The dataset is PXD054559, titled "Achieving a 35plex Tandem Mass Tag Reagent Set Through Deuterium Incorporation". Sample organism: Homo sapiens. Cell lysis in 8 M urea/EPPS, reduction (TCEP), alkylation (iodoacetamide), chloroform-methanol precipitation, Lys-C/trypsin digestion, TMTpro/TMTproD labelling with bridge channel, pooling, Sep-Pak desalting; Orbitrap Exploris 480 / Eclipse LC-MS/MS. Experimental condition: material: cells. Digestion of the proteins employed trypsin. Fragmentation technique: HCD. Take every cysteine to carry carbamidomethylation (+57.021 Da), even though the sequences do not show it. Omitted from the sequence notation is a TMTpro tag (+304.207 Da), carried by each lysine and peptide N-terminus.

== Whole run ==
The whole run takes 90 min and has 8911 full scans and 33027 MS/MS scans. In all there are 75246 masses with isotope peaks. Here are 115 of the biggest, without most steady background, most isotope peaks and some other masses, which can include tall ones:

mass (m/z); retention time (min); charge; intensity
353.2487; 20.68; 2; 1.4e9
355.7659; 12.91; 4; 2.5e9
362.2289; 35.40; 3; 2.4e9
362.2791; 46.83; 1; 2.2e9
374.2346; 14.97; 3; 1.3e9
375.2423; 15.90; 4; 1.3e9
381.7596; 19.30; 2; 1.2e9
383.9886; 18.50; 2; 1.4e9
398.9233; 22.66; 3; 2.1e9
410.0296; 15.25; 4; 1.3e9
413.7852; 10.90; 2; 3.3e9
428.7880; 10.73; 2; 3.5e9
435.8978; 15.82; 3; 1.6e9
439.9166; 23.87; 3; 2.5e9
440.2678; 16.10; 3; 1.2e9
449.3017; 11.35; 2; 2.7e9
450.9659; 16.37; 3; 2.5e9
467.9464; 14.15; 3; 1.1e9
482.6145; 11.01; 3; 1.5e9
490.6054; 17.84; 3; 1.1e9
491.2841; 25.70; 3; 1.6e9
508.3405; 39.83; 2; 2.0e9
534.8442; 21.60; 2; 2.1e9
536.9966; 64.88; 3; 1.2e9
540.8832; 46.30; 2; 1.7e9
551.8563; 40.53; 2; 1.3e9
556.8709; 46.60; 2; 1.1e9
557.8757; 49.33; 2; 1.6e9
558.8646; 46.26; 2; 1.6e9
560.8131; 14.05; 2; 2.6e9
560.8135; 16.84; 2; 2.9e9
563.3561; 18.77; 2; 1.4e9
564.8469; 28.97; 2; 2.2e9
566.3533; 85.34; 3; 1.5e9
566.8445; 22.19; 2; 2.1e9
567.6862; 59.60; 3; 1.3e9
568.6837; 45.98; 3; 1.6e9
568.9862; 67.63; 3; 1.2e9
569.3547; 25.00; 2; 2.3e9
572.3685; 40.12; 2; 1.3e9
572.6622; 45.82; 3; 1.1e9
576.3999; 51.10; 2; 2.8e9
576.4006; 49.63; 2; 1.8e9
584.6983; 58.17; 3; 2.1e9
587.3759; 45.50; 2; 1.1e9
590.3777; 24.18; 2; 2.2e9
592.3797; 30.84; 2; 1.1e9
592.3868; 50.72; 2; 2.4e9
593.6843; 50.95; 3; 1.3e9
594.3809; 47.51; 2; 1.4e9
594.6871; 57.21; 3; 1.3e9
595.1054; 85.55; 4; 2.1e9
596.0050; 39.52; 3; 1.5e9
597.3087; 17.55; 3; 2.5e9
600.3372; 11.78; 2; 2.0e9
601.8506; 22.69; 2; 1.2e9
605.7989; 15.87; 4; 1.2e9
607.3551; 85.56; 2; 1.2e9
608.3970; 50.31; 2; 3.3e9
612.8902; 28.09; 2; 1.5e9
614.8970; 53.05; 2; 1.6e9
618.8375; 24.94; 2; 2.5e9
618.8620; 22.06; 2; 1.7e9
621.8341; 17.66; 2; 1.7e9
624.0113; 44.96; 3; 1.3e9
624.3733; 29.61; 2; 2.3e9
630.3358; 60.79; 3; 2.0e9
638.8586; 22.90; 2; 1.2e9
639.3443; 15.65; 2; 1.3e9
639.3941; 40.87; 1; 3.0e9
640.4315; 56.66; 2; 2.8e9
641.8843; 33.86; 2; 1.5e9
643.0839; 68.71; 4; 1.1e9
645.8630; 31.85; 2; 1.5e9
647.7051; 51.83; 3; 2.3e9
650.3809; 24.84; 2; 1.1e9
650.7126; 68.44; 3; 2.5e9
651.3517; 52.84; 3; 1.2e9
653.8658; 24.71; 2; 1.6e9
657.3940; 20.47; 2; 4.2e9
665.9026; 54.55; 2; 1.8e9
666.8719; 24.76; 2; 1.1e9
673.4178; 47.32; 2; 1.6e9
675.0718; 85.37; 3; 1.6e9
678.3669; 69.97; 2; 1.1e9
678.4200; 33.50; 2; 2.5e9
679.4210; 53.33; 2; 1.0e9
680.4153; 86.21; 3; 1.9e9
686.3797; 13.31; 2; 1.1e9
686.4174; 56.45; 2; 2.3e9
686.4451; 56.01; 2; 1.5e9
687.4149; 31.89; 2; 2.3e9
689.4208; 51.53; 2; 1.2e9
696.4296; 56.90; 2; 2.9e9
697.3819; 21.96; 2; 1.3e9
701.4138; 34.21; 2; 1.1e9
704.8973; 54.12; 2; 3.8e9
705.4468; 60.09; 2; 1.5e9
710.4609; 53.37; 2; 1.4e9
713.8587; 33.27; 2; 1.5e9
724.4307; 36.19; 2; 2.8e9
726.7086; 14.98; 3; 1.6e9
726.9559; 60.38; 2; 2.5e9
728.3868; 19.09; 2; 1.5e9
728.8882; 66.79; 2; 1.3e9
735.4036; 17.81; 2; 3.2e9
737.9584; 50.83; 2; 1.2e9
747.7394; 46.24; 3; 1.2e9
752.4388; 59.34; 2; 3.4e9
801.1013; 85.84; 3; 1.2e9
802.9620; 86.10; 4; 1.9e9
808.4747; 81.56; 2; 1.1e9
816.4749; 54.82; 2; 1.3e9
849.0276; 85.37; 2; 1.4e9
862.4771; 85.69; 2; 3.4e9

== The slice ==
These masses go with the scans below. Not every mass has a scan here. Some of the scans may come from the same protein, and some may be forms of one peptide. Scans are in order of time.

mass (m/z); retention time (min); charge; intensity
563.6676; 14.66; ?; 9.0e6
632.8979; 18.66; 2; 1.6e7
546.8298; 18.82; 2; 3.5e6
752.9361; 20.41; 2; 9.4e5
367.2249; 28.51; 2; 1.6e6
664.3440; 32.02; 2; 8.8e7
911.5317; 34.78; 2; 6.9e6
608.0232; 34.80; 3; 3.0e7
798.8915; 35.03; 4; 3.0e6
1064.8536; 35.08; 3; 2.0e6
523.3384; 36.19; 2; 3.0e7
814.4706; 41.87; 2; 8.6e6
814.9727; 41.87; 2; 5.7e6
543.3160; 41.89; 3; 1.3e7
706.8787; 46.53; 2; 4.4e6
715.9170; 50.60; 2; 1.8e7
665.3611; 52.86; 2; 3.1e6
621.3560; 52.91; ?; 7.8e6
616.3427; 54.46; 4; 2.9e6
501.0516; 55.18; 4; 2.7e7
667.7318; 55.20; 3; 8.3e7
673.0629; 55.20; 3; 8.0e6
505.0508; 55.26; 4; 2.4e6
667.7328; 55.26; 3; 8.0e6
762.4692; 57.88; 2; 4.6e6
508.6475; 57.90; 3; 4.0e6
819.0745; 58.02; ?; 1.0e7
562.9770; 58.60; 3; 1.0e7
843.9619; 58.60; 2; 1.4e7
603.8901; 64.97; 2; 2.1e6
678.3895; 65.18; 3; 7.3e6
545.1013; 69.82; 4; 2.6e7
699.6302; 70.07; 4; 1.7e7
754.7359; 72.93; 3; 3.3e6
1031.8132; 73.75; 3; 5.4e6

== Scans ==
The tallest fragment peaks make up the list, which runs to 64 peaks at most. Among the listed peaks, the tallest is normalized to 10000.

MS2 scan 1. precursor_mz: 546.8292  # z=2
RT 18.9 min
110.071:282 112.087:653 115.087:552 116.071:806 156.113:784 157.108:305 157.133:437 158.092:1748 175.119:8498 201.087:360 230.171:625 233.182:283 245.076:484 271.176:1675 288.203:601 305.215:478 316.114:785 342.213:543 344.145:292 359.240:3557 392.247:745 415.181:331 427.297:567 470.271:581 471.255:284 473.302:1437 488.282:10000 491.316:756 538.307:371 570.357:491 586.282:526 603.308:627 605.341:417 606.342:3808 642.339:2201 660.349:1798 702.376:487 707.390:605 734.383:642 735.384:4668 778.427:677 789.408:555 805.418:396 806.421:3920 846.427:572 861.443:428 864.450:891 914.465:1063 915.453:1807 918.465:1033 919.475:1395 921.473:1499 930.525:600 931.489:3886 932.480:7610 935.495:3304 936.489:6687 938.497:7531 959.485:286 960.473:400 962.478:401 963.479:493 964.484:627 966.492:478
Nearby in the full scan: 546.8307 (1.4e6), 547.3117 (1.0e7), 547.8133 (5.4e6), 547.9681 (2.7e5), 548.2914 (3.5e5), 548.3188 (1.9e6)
Leading candidate: not identified

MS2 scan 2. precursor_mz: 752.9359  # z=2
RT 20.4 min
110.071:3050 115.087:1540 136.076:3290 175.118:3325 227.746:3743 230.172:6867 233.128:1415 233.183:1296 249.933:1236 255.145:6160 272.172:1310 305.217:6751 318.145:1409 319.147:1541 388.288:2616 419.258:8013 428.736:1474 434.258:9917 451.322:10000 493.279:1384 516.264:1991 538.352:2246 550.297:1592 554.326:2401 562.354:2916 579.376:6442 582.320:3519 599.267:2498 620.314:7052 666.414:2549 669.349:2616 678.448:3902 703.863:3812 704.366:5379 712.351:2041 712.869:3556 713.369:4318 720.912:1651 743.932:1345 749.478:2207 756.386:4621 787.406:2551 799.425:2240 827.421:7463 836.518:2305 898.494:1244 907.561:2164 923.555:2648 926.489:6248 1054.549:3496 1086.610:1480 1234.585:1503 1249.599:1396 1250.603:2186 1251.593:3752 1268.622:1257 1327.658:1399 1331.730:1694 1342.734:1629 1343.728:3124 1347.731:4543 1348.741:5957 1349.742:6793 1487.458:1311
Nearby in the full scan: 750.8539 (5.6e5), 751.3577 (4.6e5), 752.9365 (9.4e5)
Leading candidate: NYSSAVQK, probability 99%
Source protein: Oligophrenin-1 (OPHN1, O60890)
Ion assignments:
immonium Y: 136.076
whole tag: 305.217
b(1): 419.258
y(1): 451.322
a(2): 554.326
y(2)-NH3: 562.354
y(2): 579.376
b(2): 582.320
b(3): 669.349
y(3): 678.448
p-H2O++: 743.932
y(4): 749.478
b(4): 756.386
a(5): 799.425
b(5): 827.421
y(5): 836.518
a(6): 898.494
y(6): 923.555
b(6): 926.489
b(7): 1054.549
y(7): 1086.610

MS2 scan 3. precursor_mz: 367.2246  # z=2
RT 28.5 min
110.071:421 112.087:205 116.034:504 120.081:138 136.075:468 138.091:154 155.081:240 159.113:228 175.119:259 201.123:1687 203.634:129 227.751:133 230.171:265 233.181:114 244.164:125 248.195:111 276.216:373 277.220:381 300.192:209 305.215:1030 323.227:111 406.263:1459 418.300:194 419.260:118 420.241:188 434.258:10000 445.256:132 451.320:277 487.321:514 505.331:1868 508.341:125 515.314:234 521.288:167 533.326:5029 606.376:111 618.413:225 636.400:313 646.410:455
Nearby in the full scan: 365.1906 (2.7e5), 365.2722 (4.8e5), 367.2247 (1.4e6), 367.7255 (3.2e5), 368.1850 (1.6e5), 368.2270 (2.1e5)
Leading candidate: none found

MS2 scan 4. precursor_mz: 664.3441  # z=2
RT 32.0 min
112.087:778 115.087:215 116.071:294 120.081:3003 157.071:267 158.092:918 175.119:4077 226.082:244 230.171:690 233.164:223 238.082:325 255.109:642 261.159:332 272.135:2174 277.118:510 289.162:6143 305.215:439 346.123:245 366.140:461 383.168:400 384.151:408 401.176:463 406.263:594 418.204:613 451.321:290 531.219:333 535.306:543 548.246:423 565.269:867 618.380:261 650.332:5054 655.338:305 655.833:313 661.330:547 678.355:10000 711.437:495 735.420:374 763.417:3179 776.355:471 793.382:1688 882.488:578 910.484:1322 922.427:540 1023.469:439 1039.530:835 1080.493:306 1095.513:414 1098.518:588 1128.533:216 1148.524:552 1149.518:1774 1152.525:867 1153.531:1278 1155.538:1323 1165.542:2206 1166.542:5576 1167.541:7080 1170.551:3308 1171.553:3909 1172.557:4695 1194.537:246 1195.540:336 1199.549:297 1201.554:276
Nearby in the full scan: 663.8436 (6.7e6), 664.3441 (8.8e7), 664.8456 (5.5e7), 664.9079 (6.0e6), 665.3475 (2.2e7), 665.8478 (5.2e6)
Leading candidate: TEDLFENR, probability 99%
Source protein: La-related protein 4B (LARP4B, Q92615)
Ion assignments:
immonium R-NH3: 112.087
immonium F: 120.081
y(1)-NH3: 158.092
y(1): 175.119
LF-CO internal: 233.164
LF internal: 261.159
y(2)-NH3: 272.135
FE internal: 277.118
y(2): 289.162
whole tag: 305.215
y(3)-NH3: 401.176
b(1): 406.263
y(3): 418.204
b(2): 535.306
y(4)-NH3: 548.246
y(4): 565.269
b(3): 650.332
p-H2O++: 655.338
p-NH3++: 655.833
y(5)-NH3: 661.330
y(5): 678.355
a(4): 735.420
b(4): 763.417
y(6)-NH3: 776.355
y(6): 793.382
a(5): 882.488
b(5): 910.484
y(7): 922.427
b(6): 1039.530

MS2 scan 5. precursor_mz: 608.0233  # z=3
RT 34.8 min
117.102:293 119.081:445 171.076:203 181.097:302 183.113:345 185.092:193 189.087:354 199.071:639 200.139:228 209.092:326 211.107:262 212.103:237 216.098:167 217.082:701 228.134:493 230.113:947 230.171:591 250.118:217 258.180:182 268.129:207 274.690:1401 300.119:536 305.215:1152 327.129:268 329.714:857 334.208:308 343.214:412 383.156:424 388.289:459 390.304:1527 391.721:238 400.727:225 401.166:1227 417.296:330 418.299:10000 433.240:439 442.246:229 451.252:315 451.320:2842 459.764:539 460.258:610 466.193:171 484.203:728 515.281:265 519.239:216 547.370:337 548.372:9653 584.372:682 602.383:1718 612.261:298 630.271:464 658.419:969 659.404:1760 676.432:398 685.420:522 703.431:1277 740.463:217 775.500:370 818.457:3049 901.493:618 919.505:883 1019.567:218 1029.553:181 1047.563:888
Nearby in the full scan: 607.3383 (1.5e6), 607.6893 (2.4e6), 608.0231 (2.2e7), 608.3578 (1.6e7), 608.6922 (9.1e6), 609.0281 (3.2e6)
Leading candidate: IPSTDTQVQPK, probability 99%
Source protein: Cip1-interacting zinc finger protein (CIZ1, Q9ULV3)
Ion assignments:
ST-H2O internal: 171.076
PS internal: 185.092
ST internal: 189.087
TD-H2O internal: 199.071
QV-CO internal: 200.139
TQ-H2O internal: 212.103
TD internal: 217.082
QV internal: 228.134
TQ internal: 230.113
y(2)++: 274.690
whole tag: 305.215
a(1): 390.304
PSTD internal: 401.166
b(1): 418.299
y(1): 451.320
y(2): 548.372
b(3)-H2O: 584.372
b(3): 602.383
PSTDTQ internal: 630.271
y(3)-H2O: 658.419
y(3)-NH3: 659.404
y(3): 676.432
b(4)-H2O: 685.420
b(4): 703.431
y(4): 775.500
b(5): 818.457
b(6)-H2O: 901.493
b(6): 919.505
a(7): 1019.567
b(7)-H2O: 1029.553
b(7): 1047.563

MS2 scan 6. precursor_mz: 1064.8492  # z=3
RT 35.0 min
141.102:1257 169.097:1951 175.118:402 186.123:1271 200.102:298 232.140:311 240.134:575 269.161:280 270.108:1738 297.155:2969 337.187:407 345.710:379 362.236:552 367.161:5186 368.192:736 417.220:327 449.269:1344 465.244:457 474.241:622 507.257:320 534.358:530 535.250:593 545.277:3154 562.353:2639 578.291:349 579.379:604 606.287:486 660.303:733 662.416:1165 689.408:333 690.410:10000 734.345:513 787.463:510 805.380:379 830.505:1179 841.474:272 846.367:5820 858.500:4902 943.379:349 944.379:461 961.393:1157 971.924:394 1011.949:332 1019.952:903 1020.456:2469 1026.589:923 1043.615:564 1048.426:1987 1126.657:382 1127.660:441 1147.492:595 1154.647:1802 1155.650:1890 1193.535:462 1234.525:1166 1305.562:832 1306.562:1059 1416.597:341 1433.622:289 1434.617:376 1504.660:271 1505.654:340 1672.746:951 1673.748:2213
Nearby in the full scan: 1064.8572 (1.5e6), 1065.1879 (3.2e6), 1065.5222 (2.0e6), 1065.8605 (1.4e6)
Leading candidate: GSLQPAPAQPPGDPAAQASVSN[Deamidated]GEDAGGGAGR, probability 99%
Source protein: Ubiquitin domain-containing protein UBFD1 (UBFD1, O14562)
Ion assignments:
PA-CO internal: 141.102
PA internal: 169.097
y(1): 175.118
AQ internal: 200.102
y(2): 232.140
APA internal: 240.134
PGD internal: 270.108
QPA internal: 297.155
PAPA internal: 337.187
b(1): 362.236
PPGD internal: 367.161
APAQ internal: 368.192
y(5): 417.220
b(2): 449.269
PAPAQ internal: 465.244
y(6): 474.241
a(3): 534.358
PPGDPA internal: 535.250
y(7): 545.277
b(3): 562.353
y(8): 660.303
a(4): 662.416
b(4): 690.410
b(5): 787.463
a(6): 830.505
b(6)-NH3: 841.474
y(10): 846.367
b(6): 858.500
y(11)-H2O: 943.379
y(11): 961.393
y(23)++: 1019.952
b(8): 1026.589
y(12): 1048.426
a(9): 1126.657
a(9) 13C: 1127.660
y(13): 1147.492
b(9): 1154.647
b(9) 13C: 1155.650
y(14): 1234.525
y(15): 1305.562
y(15) 13C: 1306.562
y(16)-NH3: 1416.597
y(16): 1433.622
y(16) 13C: 1434.617
y(17): 1504.660
y(17) 13C: 1505.654
y(19): 1672.746

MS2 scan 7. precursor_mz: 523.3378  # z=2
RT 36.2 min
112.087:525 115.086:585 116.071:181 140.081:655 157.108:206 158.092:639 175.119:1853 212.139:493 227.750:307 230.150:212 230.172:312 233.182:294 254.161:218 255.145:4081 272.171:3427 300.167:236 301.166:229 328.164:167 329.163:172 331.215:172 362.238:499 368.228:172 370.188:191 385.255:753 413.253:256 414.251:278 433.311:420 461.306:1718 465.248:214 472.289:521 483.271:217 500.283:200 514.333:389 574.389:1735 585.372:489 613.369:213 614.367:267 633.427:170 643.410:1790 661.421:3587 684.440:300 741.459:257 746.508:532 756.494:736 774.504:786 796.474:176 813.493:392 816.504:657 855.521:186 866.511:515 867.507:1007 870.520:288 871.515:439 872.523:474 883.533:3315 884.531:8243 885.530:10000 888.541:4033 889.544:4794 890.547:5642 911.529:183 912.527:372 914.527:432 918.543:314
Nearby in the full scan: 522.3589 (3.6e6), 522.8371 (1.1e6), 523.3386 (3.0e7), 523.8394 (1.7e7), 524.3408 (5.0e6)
Leading candidate: GVISIPR, probability 99%
Source protein: Apolipoprotein B-100 (APOB, P04114)
Ion assignments:
immonium R-NH3: 112.087
y(1)-H2O: 157.108
y(1)-NH3: 158.092
y(1): 175.119
y(2)-H2O: 254.161
y(2)-NH3: 255.145
y(2): 272.171
b(1): 362.238
y(3)-NH3: 368.228
y(3): 385.255
a(2): 433.311
b(2): 461.306
y(4): 472.289
p-H2O++: 514.333
b(3): 574.389
y(5): 585.372
a(4): 633.427
b(4)-H2O: 643.410
b(4): 661.421
y(6): 684.440
a(5): 746.508
b(5)-H2O: 756.494
b(5): 774.504

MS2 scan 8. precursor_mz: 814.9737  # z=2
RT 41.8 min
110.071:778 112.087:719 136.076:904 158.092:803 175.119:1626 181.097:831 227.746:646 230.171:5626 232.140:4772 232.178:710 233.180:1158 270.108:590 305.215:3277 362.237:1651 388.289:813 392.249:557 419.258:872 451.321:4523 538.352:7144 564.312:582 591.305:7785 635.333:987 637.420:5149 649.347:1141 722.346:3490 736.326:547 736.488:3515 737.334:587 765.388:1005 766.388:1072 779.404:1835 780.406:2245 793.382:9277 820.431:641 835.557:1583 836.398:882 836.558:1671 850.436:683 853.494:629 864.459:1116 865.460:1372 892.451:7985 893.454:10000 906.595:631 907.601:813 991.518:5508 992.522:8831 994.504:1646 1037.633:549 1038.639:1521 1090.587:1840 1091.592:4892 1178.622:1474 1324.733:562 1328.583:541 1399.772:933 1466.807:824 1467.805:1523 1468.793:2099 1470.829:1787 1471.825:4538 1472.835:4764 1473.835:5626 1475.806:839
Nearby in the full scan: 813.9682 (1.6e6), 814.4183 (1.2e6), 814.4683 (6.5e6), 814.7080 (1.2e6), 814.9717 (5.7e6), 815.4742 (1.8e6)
Leading candidate: GGGDMAVVVSK at M+1, probability 99%
Source protein: Tudor and KH domain-containing protein (TDRKH, Q9Y2W6)
Ion assignments:
whole tag: 305.215
b(1): 362.237
b(2): 419.258
y(1): 451.321
y(2): 538.352
b(4): 591.305
y(3): 637.420
b(5): 722.346
y(4): 736.488
a(6): 765.388
a(6) 13C: 766.388
b(6): 793.382
y(5): 835.557
y(5) 13C: 836.558
a(7): 864.459
a(7) 13C: 865.460
b(7): 892.451
b(7) 13C: 893.454
y(6): 906.595
y(6) 13C: 907.601
b(8): 991.518
b(8) 13C: 992.522
y(7): 1037.633
y(7) 13C: 1038.639
b(9): 1090.587
b(9) 13C: 1091.592

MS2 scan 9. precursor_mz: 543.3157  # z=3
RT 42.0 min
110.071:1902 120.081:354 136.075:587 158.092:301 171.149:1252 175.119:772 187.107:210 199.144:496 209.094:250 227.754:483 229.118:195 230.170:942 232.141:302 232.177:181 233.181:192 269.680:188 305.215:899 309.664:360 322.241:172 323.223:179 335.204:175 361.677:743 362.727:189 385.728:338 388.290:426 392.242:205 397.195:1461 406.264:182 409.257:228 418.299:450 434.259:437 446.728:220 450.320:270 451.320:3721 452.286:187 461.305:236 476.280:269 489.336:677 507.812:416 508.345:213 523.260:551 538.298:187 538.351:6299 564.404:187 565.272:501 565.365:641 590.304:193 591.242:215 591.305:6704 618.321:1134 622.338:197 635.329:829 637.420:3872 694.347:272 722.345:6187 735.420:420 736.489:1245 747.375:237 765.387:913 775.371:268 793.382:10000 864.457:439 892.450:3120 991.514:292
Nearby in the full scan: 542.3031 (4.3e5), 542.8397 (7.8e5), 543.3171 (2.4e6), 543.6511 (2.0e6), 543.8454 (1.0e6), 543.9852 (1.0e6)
Leading candidate: GGGDMAVVVSK, probability 99%
Source protein: Tudor and KH domain-containing protein (TDRKH, Q9Y2W6)
Ion assignments:
VV-CO internal: 171.149
VS internal: 187.107
VV internal: 199.144
y(2)++: 269.680
whole tag: 305.215
y(1): 451.320
b(3): 476.280
y(2): 538.351
b(4): 591.305
y(3): 637.420
a(5): 694.347
b(5): 722.345
y(4): 736.489
a(6): 765.387
b(6)-H2O: 775.371
b(6): 793.382
a(7): 864.457
b(7): 892.450
b(8): 991.514

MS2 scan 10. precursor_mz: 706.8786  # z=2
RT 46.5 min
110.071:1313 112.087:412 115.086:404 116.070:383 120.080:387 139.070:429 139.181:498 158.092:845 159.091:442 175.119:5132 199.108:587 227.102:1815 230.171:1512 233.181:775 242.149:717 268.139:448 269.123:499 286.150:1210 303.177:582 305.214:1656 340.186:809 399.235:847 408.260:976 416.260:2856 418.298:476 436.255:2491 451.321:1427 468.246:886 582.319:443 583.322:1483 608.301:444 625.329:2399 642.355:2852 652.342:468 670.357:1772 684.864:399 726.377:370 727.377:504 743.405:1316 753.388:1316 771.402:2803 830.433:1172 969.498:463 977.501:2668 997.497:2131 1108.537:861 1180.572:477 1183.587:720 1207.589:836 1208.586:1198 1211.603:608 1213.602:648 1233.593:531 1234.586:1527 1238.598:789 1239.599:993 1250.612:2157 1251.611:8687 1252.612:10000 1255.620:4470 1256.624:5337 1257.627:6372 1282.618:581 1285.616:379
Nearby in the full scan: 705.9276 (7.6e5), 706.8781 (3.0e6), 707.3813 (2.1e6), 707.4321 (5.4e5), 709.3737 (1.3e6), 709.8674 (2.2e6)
Leading candidate: MFSTPELQR, probability 99%
Source protein: Ubiquitin-protein ligase E3B (UBE3B, Q7Z3V4)
Ion assignments:
immonium R-NH3: 112.087
immonium F: 120.080
y(1)-NH3: 158.092
y(1): 175.119
y(2)-NH3: 286.150
y(2): 303.177
whole tag: 305.214
PEL internal: 340.186
y(3)-NH3: 399.235
a(1): 408.260
y(3): 416.260
b(1): 436.255
PELQ internal: 468.246
b(2): 583.322
y(5)-NH3: 625.329
y(5): 642.355
b(3)-H2O: 652.342
b(3): 670.357
y(6)-NH3: 726.377
y(6): 743.405
b(4)-H2O: 753.388
b(4): 771.402
y(7): 830.433
a(6): 969.498
y(8): 977.501
b(6): 997.497

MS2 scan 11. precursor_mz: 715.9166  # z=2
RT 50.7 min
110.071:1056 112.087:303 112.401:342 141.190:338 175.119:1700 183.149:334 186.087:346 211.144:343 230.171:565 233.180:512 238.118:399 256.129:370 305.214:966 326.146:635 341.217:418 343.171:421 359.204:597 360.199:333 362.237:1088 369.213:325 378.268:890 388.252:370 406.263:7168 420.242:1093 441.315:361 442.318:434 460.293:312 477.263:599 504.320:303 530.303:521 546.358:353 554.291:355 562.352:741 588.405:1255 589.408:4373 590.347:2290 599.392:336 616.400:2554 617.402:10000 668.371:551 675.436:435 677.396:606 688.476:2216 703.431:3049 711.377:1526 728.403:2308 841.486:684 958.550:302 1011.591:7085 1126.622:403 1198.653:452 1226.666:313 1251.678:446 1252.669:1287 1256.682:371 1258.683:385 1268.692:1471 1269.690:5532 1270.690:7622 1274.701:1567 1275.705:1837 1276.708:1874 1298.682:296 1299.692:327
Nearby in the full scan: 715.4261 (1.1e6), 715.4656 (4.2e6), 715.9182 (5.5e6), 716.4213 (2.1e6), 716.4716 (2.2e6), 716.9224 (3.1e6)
Leading candidate: DGLLPTGLGQR, probability 99%
Source protein: Epiplakin (EPPK1, P58107)
Ion assignments:
immonium R-NH3: 112.087
y(1): 175.119
PTG-H2O internal: 238.118
PTG internal: 256.129
whole tag: 305.214
y(3)-NH3: 343.171
y(3): 360.199
LPTG internal: 369.213
b(1): 420.242
b(2): 477.263
y(5): 530.303
PTGLGQ internal: 554.291
a(3): 562.352
b(3): 590.347
a(4): 675.436
b(4): 703.431
y(7)-NH3: 711.377
y(7): 728.403
y(8): 841.486
b(7): 958.550
y(10): 1011.591

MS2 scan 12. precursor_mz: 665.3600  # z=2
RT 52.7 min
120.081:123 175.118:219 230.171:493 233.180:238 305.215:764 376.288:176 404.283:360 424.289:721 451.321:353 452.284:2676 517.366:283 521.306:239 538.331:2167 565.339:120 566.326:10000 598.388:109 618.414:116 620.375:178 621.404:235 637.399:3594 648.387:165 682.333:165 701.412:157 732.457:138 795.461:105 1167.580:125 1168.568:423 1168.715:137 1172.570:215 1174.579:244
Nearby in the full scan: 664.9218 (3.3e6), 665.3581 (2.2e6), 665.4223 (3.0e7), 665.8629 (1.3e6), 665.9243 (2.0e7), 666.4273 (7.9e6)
Leading candidate: TLEFCLSR, probability 90%
Source protein: La-related protein 4B (LARP4B, Q92615)
Ion assignments:
immonium F: 120.081
y(1): 175.118
whole tag: 305.215
b(3): 648.387
y(5): 682.333
b(4): 795.461

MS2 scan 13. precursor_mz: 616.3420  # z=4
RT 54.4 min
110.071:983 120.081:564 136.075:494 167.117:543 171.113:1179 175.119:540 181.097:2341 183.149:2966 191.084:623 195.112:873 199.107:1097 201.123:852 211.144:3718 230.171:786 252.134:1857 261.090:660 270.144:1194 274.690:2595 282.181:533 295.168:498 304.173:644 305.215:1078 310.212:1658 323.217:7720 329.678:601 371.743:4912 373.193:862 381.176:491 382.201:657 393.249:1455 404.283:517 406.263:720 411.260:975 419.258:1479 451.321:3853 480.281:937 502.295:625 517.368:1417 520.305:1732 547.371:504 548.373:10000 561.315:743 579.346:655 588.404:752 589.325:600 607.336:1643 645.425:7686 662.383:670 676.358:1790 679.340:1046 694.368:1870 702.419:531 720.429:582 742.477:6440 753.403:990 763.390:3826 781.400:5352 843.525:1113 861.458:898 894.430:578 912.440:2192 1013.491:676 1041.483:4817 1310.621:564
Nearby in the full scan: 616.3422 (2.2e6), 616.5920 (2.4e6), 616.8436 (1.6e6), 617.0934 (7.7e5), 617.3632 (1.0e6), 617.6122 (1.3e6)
Leading candidate: NTSSSMEPTAPLVTPPPK, probability 99%
Source protein: Tudor and KH domain-containing protein (TDRKH, Q9Y2W6)
Ion assignments:
PP-CO internal: 167.117
PT-CO internal: 171.113
PT-H2O internal: 181.097
PL-CO internal: 183.149
PP internal: 195.112
PT internal: 199.107
VT internal: 201.123
PL internal: 211.144
PTA-H2O internal: 252.134
ME internal: 261.090
PTA internal: 270.144
y(2)++: 274.690
APL internal: 282.181
whole tag: 305.215
PLV internal: 310.212
y(3)++: 323.217
y(4)++: 371.743
PLVT internal: 411.260
b(1): 419.258
y(1): 451.321
PTAPL internal: 480.281
b(2)-H2O: 502.295
b(2): 520.305
y(2): 548.373
a(3): 579.346
b(3)-H2O: 589.325
b(3): 607.336
y(3): 645.425
b(4)-H2O: 676.358
b(4): 694.368
y(4): 742.477
a(5): 753.403
b(5)-H2O: 763.390
b(5): 781.400
y(5): 843.525
b(6)-H2O: 894.430
b(6): 912.440
a(7): 1013.491
b(7): 1041.483
b(10): 1310.621

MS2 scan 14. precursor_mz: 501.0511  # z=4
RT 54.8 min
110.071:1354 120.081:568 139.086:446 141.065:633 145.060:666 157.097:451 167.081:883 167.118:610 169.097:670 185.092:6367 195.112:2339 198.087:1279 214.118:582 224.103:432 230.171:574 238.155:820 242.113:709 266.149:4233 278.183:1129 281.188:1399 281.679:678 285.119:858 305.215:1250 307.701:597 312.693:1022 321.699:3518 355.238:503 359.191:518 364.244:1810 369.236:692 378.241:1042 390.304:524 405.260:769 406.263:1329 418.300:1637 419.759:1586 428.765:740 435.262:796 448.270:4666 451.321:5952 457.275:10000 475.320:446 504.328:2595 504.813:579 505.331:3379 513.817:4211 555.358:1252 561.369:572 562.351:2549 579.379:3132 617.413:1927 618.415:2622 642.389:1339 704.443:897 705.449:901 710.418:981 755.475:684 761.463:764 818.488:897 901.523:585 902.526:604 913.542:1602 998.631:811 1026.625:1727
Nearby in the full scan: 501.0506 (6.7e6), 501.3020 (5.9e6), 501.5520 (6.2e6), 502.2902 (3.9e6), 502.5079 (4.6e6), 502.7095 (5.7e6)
Leading candidate: IHSITGLPPAMQK, probability 99%
Source protein: Ubiquitin domain-containing protein UBFD1 (UBFD1, O14562)
Ion assignments:
immonium H: 110.071
PP-CO internal: 167.118
PA internal: 169.097
PP internal: 195.112
PPA internal: 266.149
b(2)++: 278.183
y(2)-NH3++: 281.679
whole tag: 305.215
b(3)-H2O++: 312.693
b(3)++: 321.699
SITG internal: 359.191
b(4)-H2O++: 369.236
b(4)++: 378.241
a(1): 390.304
b(1): 418.300
b(5)-H2O++: 419.759
b(5)++: 428.765
b(6)-H2O++: 448.270
y(1): 451.321
b(6)++: 457.275
b(7)-H2O++: 504.813
b(7)++: 513.817
b(2): 555.358
y(2)-H2O: 561.369
y(2): 579.379
b(3): 642.389
y(3): 710.418
b(4): 755.475
b(6): 913.542
a(7): 998.631
b(7): 1026.625

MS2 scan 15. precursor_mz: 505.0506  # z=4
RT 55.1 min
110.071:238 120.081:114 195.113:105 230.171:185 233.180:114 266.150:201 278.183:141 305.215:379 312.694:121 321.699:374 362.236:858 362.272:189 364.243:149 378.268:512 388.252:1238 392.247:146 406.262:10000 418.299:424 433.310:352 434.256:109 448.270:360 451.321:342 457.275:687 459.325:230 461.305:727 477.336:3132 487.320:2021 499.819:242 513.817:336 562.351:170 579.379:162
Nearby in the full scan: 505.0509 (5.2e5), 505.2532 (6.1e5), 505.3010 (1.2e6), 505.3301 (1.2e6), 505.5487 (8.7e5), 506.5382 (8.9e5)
Against scan 14, the neutral mass is about 16.00 Da heavier. Recurring here: that scan's b(1), b(2)++, b(3)++, b(6)++, b(7)++, y(1) and y(2).
Leading candidate: IHSITGLPPAM[Oxidation]QK, probability 90%
Source protein: Ubiquitin domain-containing protein UBFD1 (UBFD1, O14562)
Ion assignments:
immonium H: 110.071
b(2)++: 278.183
whole tag: 305.215
b(3)-H2O++: 312.694
b(3)++: 321.699
b(1): 418.299
y(1)-H2O: 433.310
b(6)-H2O++: 448.270
y(1): 451.321
b(6)++: 457.275
b(7)++: 513.817
y(2): 579.379

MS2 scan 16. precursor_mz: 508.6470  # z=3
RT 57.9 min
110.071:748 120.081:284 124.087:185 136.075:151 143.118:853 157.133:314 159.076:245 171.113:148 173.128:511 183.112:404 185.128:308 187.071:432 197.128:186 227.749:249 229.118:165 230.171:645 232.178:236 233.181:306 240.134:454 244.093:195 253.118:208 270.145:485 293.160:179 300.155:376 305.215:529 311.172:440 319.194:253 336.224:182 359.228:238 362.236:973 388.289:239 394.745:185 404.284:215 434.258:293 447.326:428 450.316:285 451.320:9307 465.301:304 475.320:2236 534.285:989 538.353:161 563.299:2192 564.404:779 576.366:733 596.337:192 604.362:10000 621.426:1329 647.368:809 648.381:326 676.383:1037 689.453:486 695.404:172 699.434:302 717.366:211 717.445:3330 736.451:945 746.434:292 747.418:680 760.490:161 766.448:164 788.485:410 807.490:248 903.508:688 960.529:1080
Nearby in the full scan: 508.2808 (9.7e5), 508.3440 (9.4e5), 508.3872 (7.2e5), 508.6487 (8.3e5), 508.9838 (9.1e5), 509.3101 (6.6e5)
Leading candidate: GLELAN[Deamidated]GIK, probability 99%
Source protein: Insulin-degrading enzyme (IDE, P14735)
Ion assignments:
GI-CO internal: 143.118
LA-CO internal: 157.133
AN[Deamidated]-CO internal: 159.076
GI internal: 171.113
LA internal: 185.128
AN[Deamidated] internal: 187.071
AN[Deamidated]G internal: 244.093
LAN[Deamidated] internal: 300.155
whole tag: 305.215
b(1): 362.236
a(2): 447.326
y(1): 451.320
b(2): 475.320
y(2): 564.404
a(3): 576.366
b(3): 604.362
y(3): 621.426
a(4): 689.453
b(4)-H2O: 699.434
b(4): 717.445
y(4): 736.451
a(5): 760.490
b(5): 788.485
y(5): 807.490
b(6): 903.508
b(7): 960.529

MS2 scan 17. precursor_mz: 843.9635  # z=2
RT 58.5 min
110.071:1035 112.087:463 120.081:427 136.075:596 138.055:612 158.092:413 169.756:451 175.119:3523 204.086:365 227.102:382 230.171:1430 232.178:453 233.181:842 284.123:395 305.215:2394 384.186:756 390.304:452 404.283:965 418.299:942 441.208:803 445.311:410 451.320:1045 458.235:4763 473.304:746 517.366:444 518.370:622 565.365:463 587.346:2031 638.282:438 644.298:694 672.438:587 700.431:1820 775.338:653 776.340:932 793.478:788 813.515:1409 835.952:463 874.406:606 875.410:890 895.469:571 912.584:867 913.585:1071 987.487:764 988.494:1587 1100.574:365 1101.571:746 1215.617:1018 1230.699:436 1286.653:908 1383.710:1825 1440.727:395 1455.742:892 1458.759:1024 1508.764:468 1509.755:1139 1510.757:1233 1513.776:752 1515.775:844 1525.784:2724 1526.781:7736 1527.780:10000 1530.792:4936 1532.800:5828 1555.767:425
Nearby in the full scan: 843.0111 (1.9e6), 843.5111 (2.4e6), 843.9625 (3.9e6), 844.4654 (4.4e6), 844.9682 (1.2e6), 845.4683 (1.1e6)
Leading candidate: PANILVMGEGPER, probability 99%
Source protein: Cyclin-dependent kinase 19 (CDK19, Q9BWU1) (or a close relative)
Ion assignments:
immonium R-NH3: 112.087
y(1)-NH3: 158.092
y(1): 175.119
EGP internal: 284.123
whole tag: 305.215
y(3)-NH3: 384.186
y(4)-NH3: 441.208
a(2): 445.311
y(4): 458.235
b(2): 473.304
b(3): 587.346
y(6): 644.298
a(4): 672.438
b(4): 700.431
y(7): 775.338
b(5): 813.515
y(8): 874.406
b(6): 912.584
y(9): 987.487
y(10): 1100.574

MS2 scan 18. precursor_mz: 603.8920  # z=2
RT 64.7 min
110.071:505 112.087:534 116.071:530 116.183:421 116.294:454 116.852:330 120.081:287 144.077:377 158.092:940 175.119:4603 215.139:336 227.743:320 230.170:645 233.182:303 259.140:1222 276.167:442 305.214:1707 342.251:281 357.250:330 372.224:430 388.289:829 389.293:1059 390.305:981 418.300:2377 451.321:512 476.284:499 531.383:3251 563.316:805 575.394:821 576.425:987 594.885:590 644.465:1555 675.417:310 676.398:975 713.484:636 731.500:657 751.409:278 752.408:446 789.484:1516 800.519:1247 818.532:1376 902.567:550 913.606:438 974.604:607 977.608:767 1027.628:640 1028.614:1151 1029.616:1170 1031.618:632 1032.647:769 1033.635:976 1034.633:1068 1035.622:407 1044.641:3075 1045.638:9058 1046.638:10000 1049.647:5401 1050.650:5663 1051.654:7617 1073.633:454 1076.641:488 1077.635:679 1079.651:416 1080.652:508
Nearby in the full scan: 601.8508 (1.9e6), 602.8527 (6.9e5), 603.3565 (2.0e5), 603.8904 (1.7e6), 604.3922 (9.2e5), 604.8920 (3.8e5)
Leading candidate: LLISSLTR, probability 99%
Source protein: BLOC-2 complex member HPS5 (HPS5, Q9UPZ3)
Ion assignments:
immonium R-NH3: 112.087
y(1)-NH3: 158.092
y(1): 175.119
y(2)-NH3: 259.140
y(2): 276.167
whole tag: 305.214
y(3)-NH3: 372.224
a(1): 390.305
b(1): 418.300
y(4): 476.284
b(2): 531.383
y(5): 563.316
p-H2O++: 594.885
b(3): 644.465
y(6): 676.398
b(4)-H2O: 713.484
b(4): 731.500
y(7): 789.484
b(5)-H2O: 800.519
b(5): 818.532
b(6)-H2O: 913.606

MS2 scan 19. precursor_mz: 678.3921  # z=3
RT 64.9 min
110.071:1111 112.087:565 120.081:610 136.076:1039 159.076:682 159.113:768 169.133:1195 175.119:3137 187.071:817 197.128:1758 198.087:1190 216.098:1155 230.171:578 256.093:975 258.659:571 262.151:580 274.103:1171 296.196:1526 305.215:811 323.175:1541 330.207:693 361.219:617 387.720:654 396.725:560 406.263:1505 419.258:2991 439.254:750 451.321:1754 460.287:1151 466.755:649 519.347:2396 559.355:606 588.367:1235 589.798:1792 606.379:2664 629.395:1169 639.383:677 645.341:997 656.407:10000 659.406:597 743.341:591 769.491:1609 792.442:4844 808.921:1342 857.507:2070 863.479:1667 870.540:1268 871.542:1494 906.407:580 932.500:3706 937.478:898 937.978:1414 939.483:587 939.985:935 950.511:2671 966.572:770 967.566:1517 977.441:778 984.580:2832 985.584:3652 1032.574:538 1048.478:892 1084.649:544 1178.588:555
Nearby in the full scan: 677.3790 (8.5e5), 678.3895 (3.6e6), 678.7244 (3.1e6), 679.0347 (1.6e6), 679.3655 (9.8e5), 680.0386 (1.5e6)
Leading candidate: TLSADASVNTLPVVVSR, probability 99%
Source protein: La-related protein 4B (LARP4B, Q92615)
Ion assignments:
immonium R-NH3: 112.087
SA internal: 159.076
PV-CO internal: 169.133
y(1): 175.119
AD internal: 187.071
PV internal: 197.128
NT-H2O internal: 198.087
NT internal: 216.098
SAD-H2O internal: 256.093
y(2): 262.151
SAD internal: 274.103
PVV internal: 296.196
whole tag: 305.215
y(3): 361.219
b(1): 406.263
y(4): 460.287
b(2): 519.347
y(5): 559.355
b(3)-H2O: 588.367
b(3): 606.379
y(6)-NH3: 639.383
y(6): 656.407
b(4)-H2O: 659.406
y(7): 769.491
b(5): 792.442
b(6): 863.479
y(8): 870.540
b(7)-H2O: 932.500
b(7): 950.511
y(9)-H2O: 966.572
y(9): 984.580

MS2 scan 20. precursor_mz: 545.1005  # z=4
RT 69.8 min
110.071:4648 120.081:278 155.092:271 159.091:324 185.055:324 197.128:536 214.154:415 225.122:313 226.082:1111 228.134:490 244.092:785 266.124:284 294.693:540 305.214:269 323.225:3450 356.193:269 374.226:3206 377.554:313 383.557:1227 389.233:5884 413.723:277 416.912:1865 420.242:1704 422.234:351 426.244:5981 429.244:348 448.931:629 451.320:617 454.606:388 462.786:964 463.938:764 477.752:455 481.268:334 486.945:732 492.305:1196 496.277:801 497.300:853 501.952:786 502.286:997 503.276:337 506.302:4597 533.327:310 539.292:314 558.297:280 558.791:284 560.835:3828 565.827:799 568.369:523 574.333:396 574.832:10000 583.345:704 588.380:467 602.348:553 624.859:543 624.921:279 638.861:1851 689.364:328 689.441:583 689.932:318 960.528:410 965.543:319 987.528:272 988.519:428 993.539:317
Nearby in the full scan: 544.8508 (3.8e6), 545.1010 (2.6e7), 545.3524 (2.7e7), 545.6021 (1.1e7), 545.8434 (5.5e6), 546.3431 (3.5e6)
Leading candidate: KLDIGLELVHK, probability 60%
Source protein: Tudor and KH domain-containing protein (TDRKH, Q9Y2W6), if the peptide is right
Ion assignments:
immonium H: 110.071
y(2)++: 294.693
whole tag: 305.214
y(1): 451.320
b(5)++: 568.369
y(2): 588.380
b(6)++: 624.921
b(7)++: 689.441

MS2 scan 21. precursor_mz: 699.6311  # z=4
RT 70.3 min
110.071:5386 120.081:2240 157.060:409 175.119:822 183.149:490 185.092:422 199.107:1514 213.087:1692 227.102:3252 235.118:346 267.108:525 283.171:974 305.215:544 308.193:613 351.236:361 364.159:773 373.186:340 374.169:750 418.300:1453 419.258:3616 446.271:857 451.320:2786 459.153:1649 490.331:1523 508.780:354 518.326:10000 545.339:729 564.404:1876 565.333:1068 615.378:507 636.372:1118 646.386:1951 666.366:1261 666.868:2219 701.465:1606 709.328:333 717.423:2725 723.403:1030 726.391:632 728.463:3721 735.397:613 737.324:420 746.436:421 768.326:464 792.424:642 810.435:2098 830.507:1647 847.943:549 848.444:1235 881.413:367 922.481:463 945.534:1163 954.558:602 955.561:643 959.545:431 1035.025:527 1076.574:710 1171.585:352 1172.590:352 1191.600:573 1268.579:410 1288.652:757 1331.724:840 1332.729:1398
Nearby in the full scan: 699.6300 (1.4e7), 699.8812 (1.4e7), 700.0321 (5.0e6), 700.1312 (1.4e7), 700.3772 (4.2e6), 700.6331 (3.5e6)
Leading candidate: NVPLPEFPEHPFQEEHLK, probability 99%
Source protein: Insulin-degrading enzyme (IDE, P14735)
Ion assignments:
immonium H: 110.071
immonium F: 120.081
PE-CO internal: 199.107
PE internal: 227.102
HP internal: 235.118
EH internal: 267.108
whole tag: 305.215
y(3)++: 351.236
PEH internal: 364.159
PFQ internal: 373.186
PEF internal: 374.169
b(1): 419.258
y(1): 451.320
a(2): 490.331
b(2): 518.326
y(2): 564.404
b(3): 615.378
y(8)++: 666.366
y(3): 701.465
b(4): 728.463
PEFPEH internal: 737.324
PFQEEH internal: 768.326
y(4): 830.507
y(11)++: 847.943
b(6): 954.558
b(6) 13C: 955.561
y(5): 959.545
y(8): 1331.724

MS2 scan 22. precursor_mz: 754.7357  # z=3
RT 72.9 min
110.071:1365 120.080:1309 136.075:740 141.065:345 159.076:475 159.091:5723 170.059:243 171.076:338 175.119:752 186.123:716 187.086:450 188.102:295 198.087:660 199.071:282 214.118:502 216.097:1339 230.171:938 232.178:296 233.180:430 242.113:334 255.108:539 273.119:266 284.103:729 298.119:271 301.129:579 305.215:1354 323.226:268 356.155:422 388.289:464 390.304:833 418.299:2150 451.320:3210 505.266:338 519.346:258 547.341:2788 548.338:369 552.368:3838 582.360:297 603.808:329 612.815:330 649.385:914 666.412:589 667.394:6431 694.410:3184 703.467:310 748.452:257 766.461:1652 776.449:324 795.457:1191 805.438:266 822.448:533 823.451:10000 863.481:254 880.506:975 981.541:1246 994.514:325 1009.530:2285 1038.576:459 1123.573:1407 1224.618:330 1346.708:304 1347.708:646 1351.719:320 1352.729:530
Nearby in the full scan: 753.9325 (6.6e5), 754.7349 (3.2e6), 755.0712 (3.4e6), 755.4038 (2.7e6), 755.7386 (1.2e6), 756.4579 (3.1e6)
Leading candidate: IEFEWNTGTNVDTK, probability 99%
Source protein: Apolipoprotein B-100 (APOB, P04114)
Ion assignments:
immonium F: 120.080
TG-H2O internal: 141.065
TG internal: 159.076
immonium W: 159.091
NV-CO internal: 186.123
NT-CO internal: 188.102
NT-H2O internal: 198.087
NV internal: 214.118
NT internal: 216.097
NTG-H2O internal: 255.108
NTG internal: 273.119
WN internal: 301.129
whole tag: 305.215
a(1): 390.304
b(1): 418.299
y(1): 451.320
a(2): 519.346
b(2): 547.341
y(2): 552.368
y(3)-H2O: 649.385
a(3): 666.412
y(3): 667.394
b(3): 694.410
y(4)-H2O: 748.452
y(4): 766.461
a(4): 795.457
b(4)-H2O: 805.438
b(4): 823.451
y(5)-NH3: 863.481
y(5): 880.506
a(5): 981.541
b(5): 1009.530
y(7): 1038.576
b(6): 1123.573
b(7): 1224.618

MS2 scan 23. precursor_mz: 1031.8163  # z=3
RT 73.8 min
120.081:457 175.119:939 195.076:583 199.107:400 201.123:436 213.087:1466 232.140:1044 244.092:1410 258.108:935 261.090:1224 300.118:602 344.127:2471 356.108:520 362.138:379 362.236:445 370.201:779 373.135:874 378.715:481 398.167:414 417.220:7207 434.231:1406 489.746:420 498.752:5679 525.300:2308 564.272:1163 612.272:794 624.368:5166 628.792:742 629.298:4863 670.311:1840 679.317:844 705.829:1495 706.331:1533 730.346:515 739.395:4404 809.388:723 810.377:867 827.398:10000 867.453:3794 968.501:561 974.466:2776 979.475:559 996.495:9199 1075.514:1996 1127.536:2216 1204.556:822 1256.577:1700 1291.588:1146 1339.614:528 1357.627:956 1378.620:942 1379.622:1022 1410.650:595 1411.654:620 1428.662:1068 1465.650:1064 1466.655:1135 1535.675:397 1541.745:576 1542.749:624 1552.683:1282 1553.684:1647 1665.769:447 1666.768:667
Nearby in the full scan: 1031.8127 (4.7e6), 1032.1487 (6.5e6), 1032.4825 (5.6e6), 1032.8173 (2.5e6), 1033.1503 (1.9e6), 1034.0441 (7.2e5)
Leading candidate: GYVDQEMETALSSSSETFPTPDGQGR, probability 99%
Source protein: Epiplakin (EPPK1, P58107)
Ion assignments:
immonium F: 120.081
y(1): 175.119
PT internal: 199.107
LS internal: 201.123
PD internal: 213.087
y(2): 232.140
DQ internal: 244.092
QE internal: 258.108
EM internal: 261.090
MET-H2O internal: 344.127
MET internal: 362.138
b(1): 362.236
DQE internal: 373.135
PDGQ internal: 398.167
y(4): 417.220
b(2): 525.300
y(6)-NH3: 612.272
b(3): 624.368
y(6): 629.298
y(7): 730.346
b(4): 739.395
y(8)-H2O: 809.388
y(8)-NH3: 810.377
y(8): 827.398
b(5): 867.453
a(6): 968.501
y(9): 974.466
b(6)-NH3: 979.475
b(6): 996.495
y(10): 1075.514
b(7): 1127.536
y(11): 1204.556
b(8): 1256.577
y(12): 1291.588
b(9)-H2O: 1339.614
b(9): 1357.627
y(13): 1378.620
y(13) 13C: 1379.622
b(10)-H2O: 1410.650
b(10)-H2O 13C: 1411.654
b(10): 1428.662
y(14): 1465.650
y(14) 13C: 1466.655
b(11): 1541.745
b(11) 13C: 1542.749
y(15): 1552.683
y(15) 13C: 1553.684
y(16): 1665.769
y(16) 13C: 1666.768

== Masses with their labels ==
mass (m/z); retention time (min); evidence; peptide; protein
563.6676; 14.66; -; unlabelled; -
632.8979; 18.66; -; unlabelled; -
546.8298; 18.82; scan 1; unlabelled; -
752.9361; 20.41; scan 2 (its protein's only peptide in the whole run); NYSSAVQK; OPHN1 (rests on one peptide)
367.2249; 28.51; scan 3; unlabelled; -
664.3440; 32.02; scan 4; TEDLFENR; LARP4B
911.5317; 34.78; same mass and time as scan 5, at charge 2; IPSTDTQVQPK; CIZ1
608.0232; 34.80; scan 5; IPSTDTQVQPK; CIZ1
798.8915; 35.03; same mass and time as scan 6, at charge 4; GSLQPAPAQPPGDPAAQASVSN[Deamidated]GEDAGGGAGR; UBFD1
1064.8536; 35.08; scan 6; GSLQPAPAQPPGDPAAQASVSN[Deamidated]GEDAGGGAGR; UBFD1
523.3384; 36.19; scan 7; GVISIPR; APOB
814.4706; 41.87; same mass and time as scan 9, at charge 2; GGGDMAVVVSK; TDRKH
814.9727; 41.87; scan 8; GGGDMAVVVSK at M+1; TDRKH
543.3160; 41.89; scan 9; GGGDMAVVVSK; TDRKH
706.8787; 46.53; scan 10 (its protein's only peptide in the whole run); MFSTPELQR; UBE3B (rests on one peptide)
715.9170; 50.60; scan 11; DGLLPTGLGQR; EPPK1
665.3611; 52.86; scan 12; TLEFCLSR; LARP4B
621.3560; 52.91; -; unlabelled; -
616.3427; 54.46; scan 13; NTSSSMEPTAPLVTPPPK; TDRKH
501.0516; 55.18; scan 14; IHSITGLPPAMQK; UBFD1
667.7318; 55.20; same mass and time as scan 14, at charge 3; IHSITGLPPAMQK; UBFD1
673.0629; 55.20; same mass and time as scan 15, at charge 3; IHSITGLPPAM[Oxidation]QK; UBFD1
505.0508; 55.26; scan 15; IHSITGLPPAM[Oxidation]QK; UBFD1
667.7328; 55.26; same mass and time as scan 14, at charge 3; IHSITGLPPAMQK; UBFD1
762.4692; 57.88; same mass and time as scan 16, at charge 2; GLELAN[Deamidated]GIK; IDE
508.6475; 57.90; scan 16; GLELAN[Deamidated]GIK; IDE
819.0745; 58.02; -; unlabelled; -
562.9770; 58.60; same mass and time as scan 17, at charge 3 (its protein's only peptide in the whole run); PANILVMGEGPER; CDK19 (or a close relative) (rests on one peptide)
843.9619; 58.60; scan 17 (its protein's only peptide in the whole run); PANILVMGEGPER; CDK19 (or a close relative) (rests on one peptide)
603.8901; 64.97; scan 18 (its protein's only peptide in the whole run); LLISSLTR; HPS5 (rests on one peptide)
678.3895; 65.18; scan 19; TLSADASVNTLPVVVSR; LARP4B
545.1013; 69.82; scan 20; KLDIGLELVHK (uncertain); TDRKH, if the peptide is right
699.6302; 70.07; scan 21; NVPLPEFPEHPFQEEHLK; IDE
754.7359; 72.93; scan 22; IEFEWNTGTNVDTK; APOB
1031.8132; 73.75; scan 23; GYVDQEMETALSSSSETFPTPDGQGR; EPPK1

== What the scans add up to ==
- Scans 4, 12 and 19: 3 peptides of La-related protein 4B (LARP4B, Q92615). These scans cover residues 163-170, 546-553 and 566-582 of its 738 residues.
- Scans 6, 14 and 15: 2 peptides of Ubiquitin domain-containing protein UBFD1 (UBFD1, O14562). These scans cover residues 52-83 and 114-126 of its 309 residues.
- Scans 7 and 22: 2 peptides of Apolipoprotein B-100 (APOB, P04114). These scans cover residues 1122-1128 and 1174-1187 of its 4563 residues.
- Scans 8, 9 and 13: 2 peptides of Tudor and KH domain-containing protein (TDRKH, Q9Y2W6). These scans cover residues 239-267 of its 561 residues. Scan 20 may belong here too.
- Scans 11 and 23: 2 peptides of Epiplakin (EPPK1, P58107). These scans cover residues 1067-1092 and 1268-1278 of its 5088 residues.
- Scans 16 and 21: 2 peptides of Insulin-degrading enzyme (IDE, P14735). These scans cover residues 66-74 and 282-299 of its 1019 residues.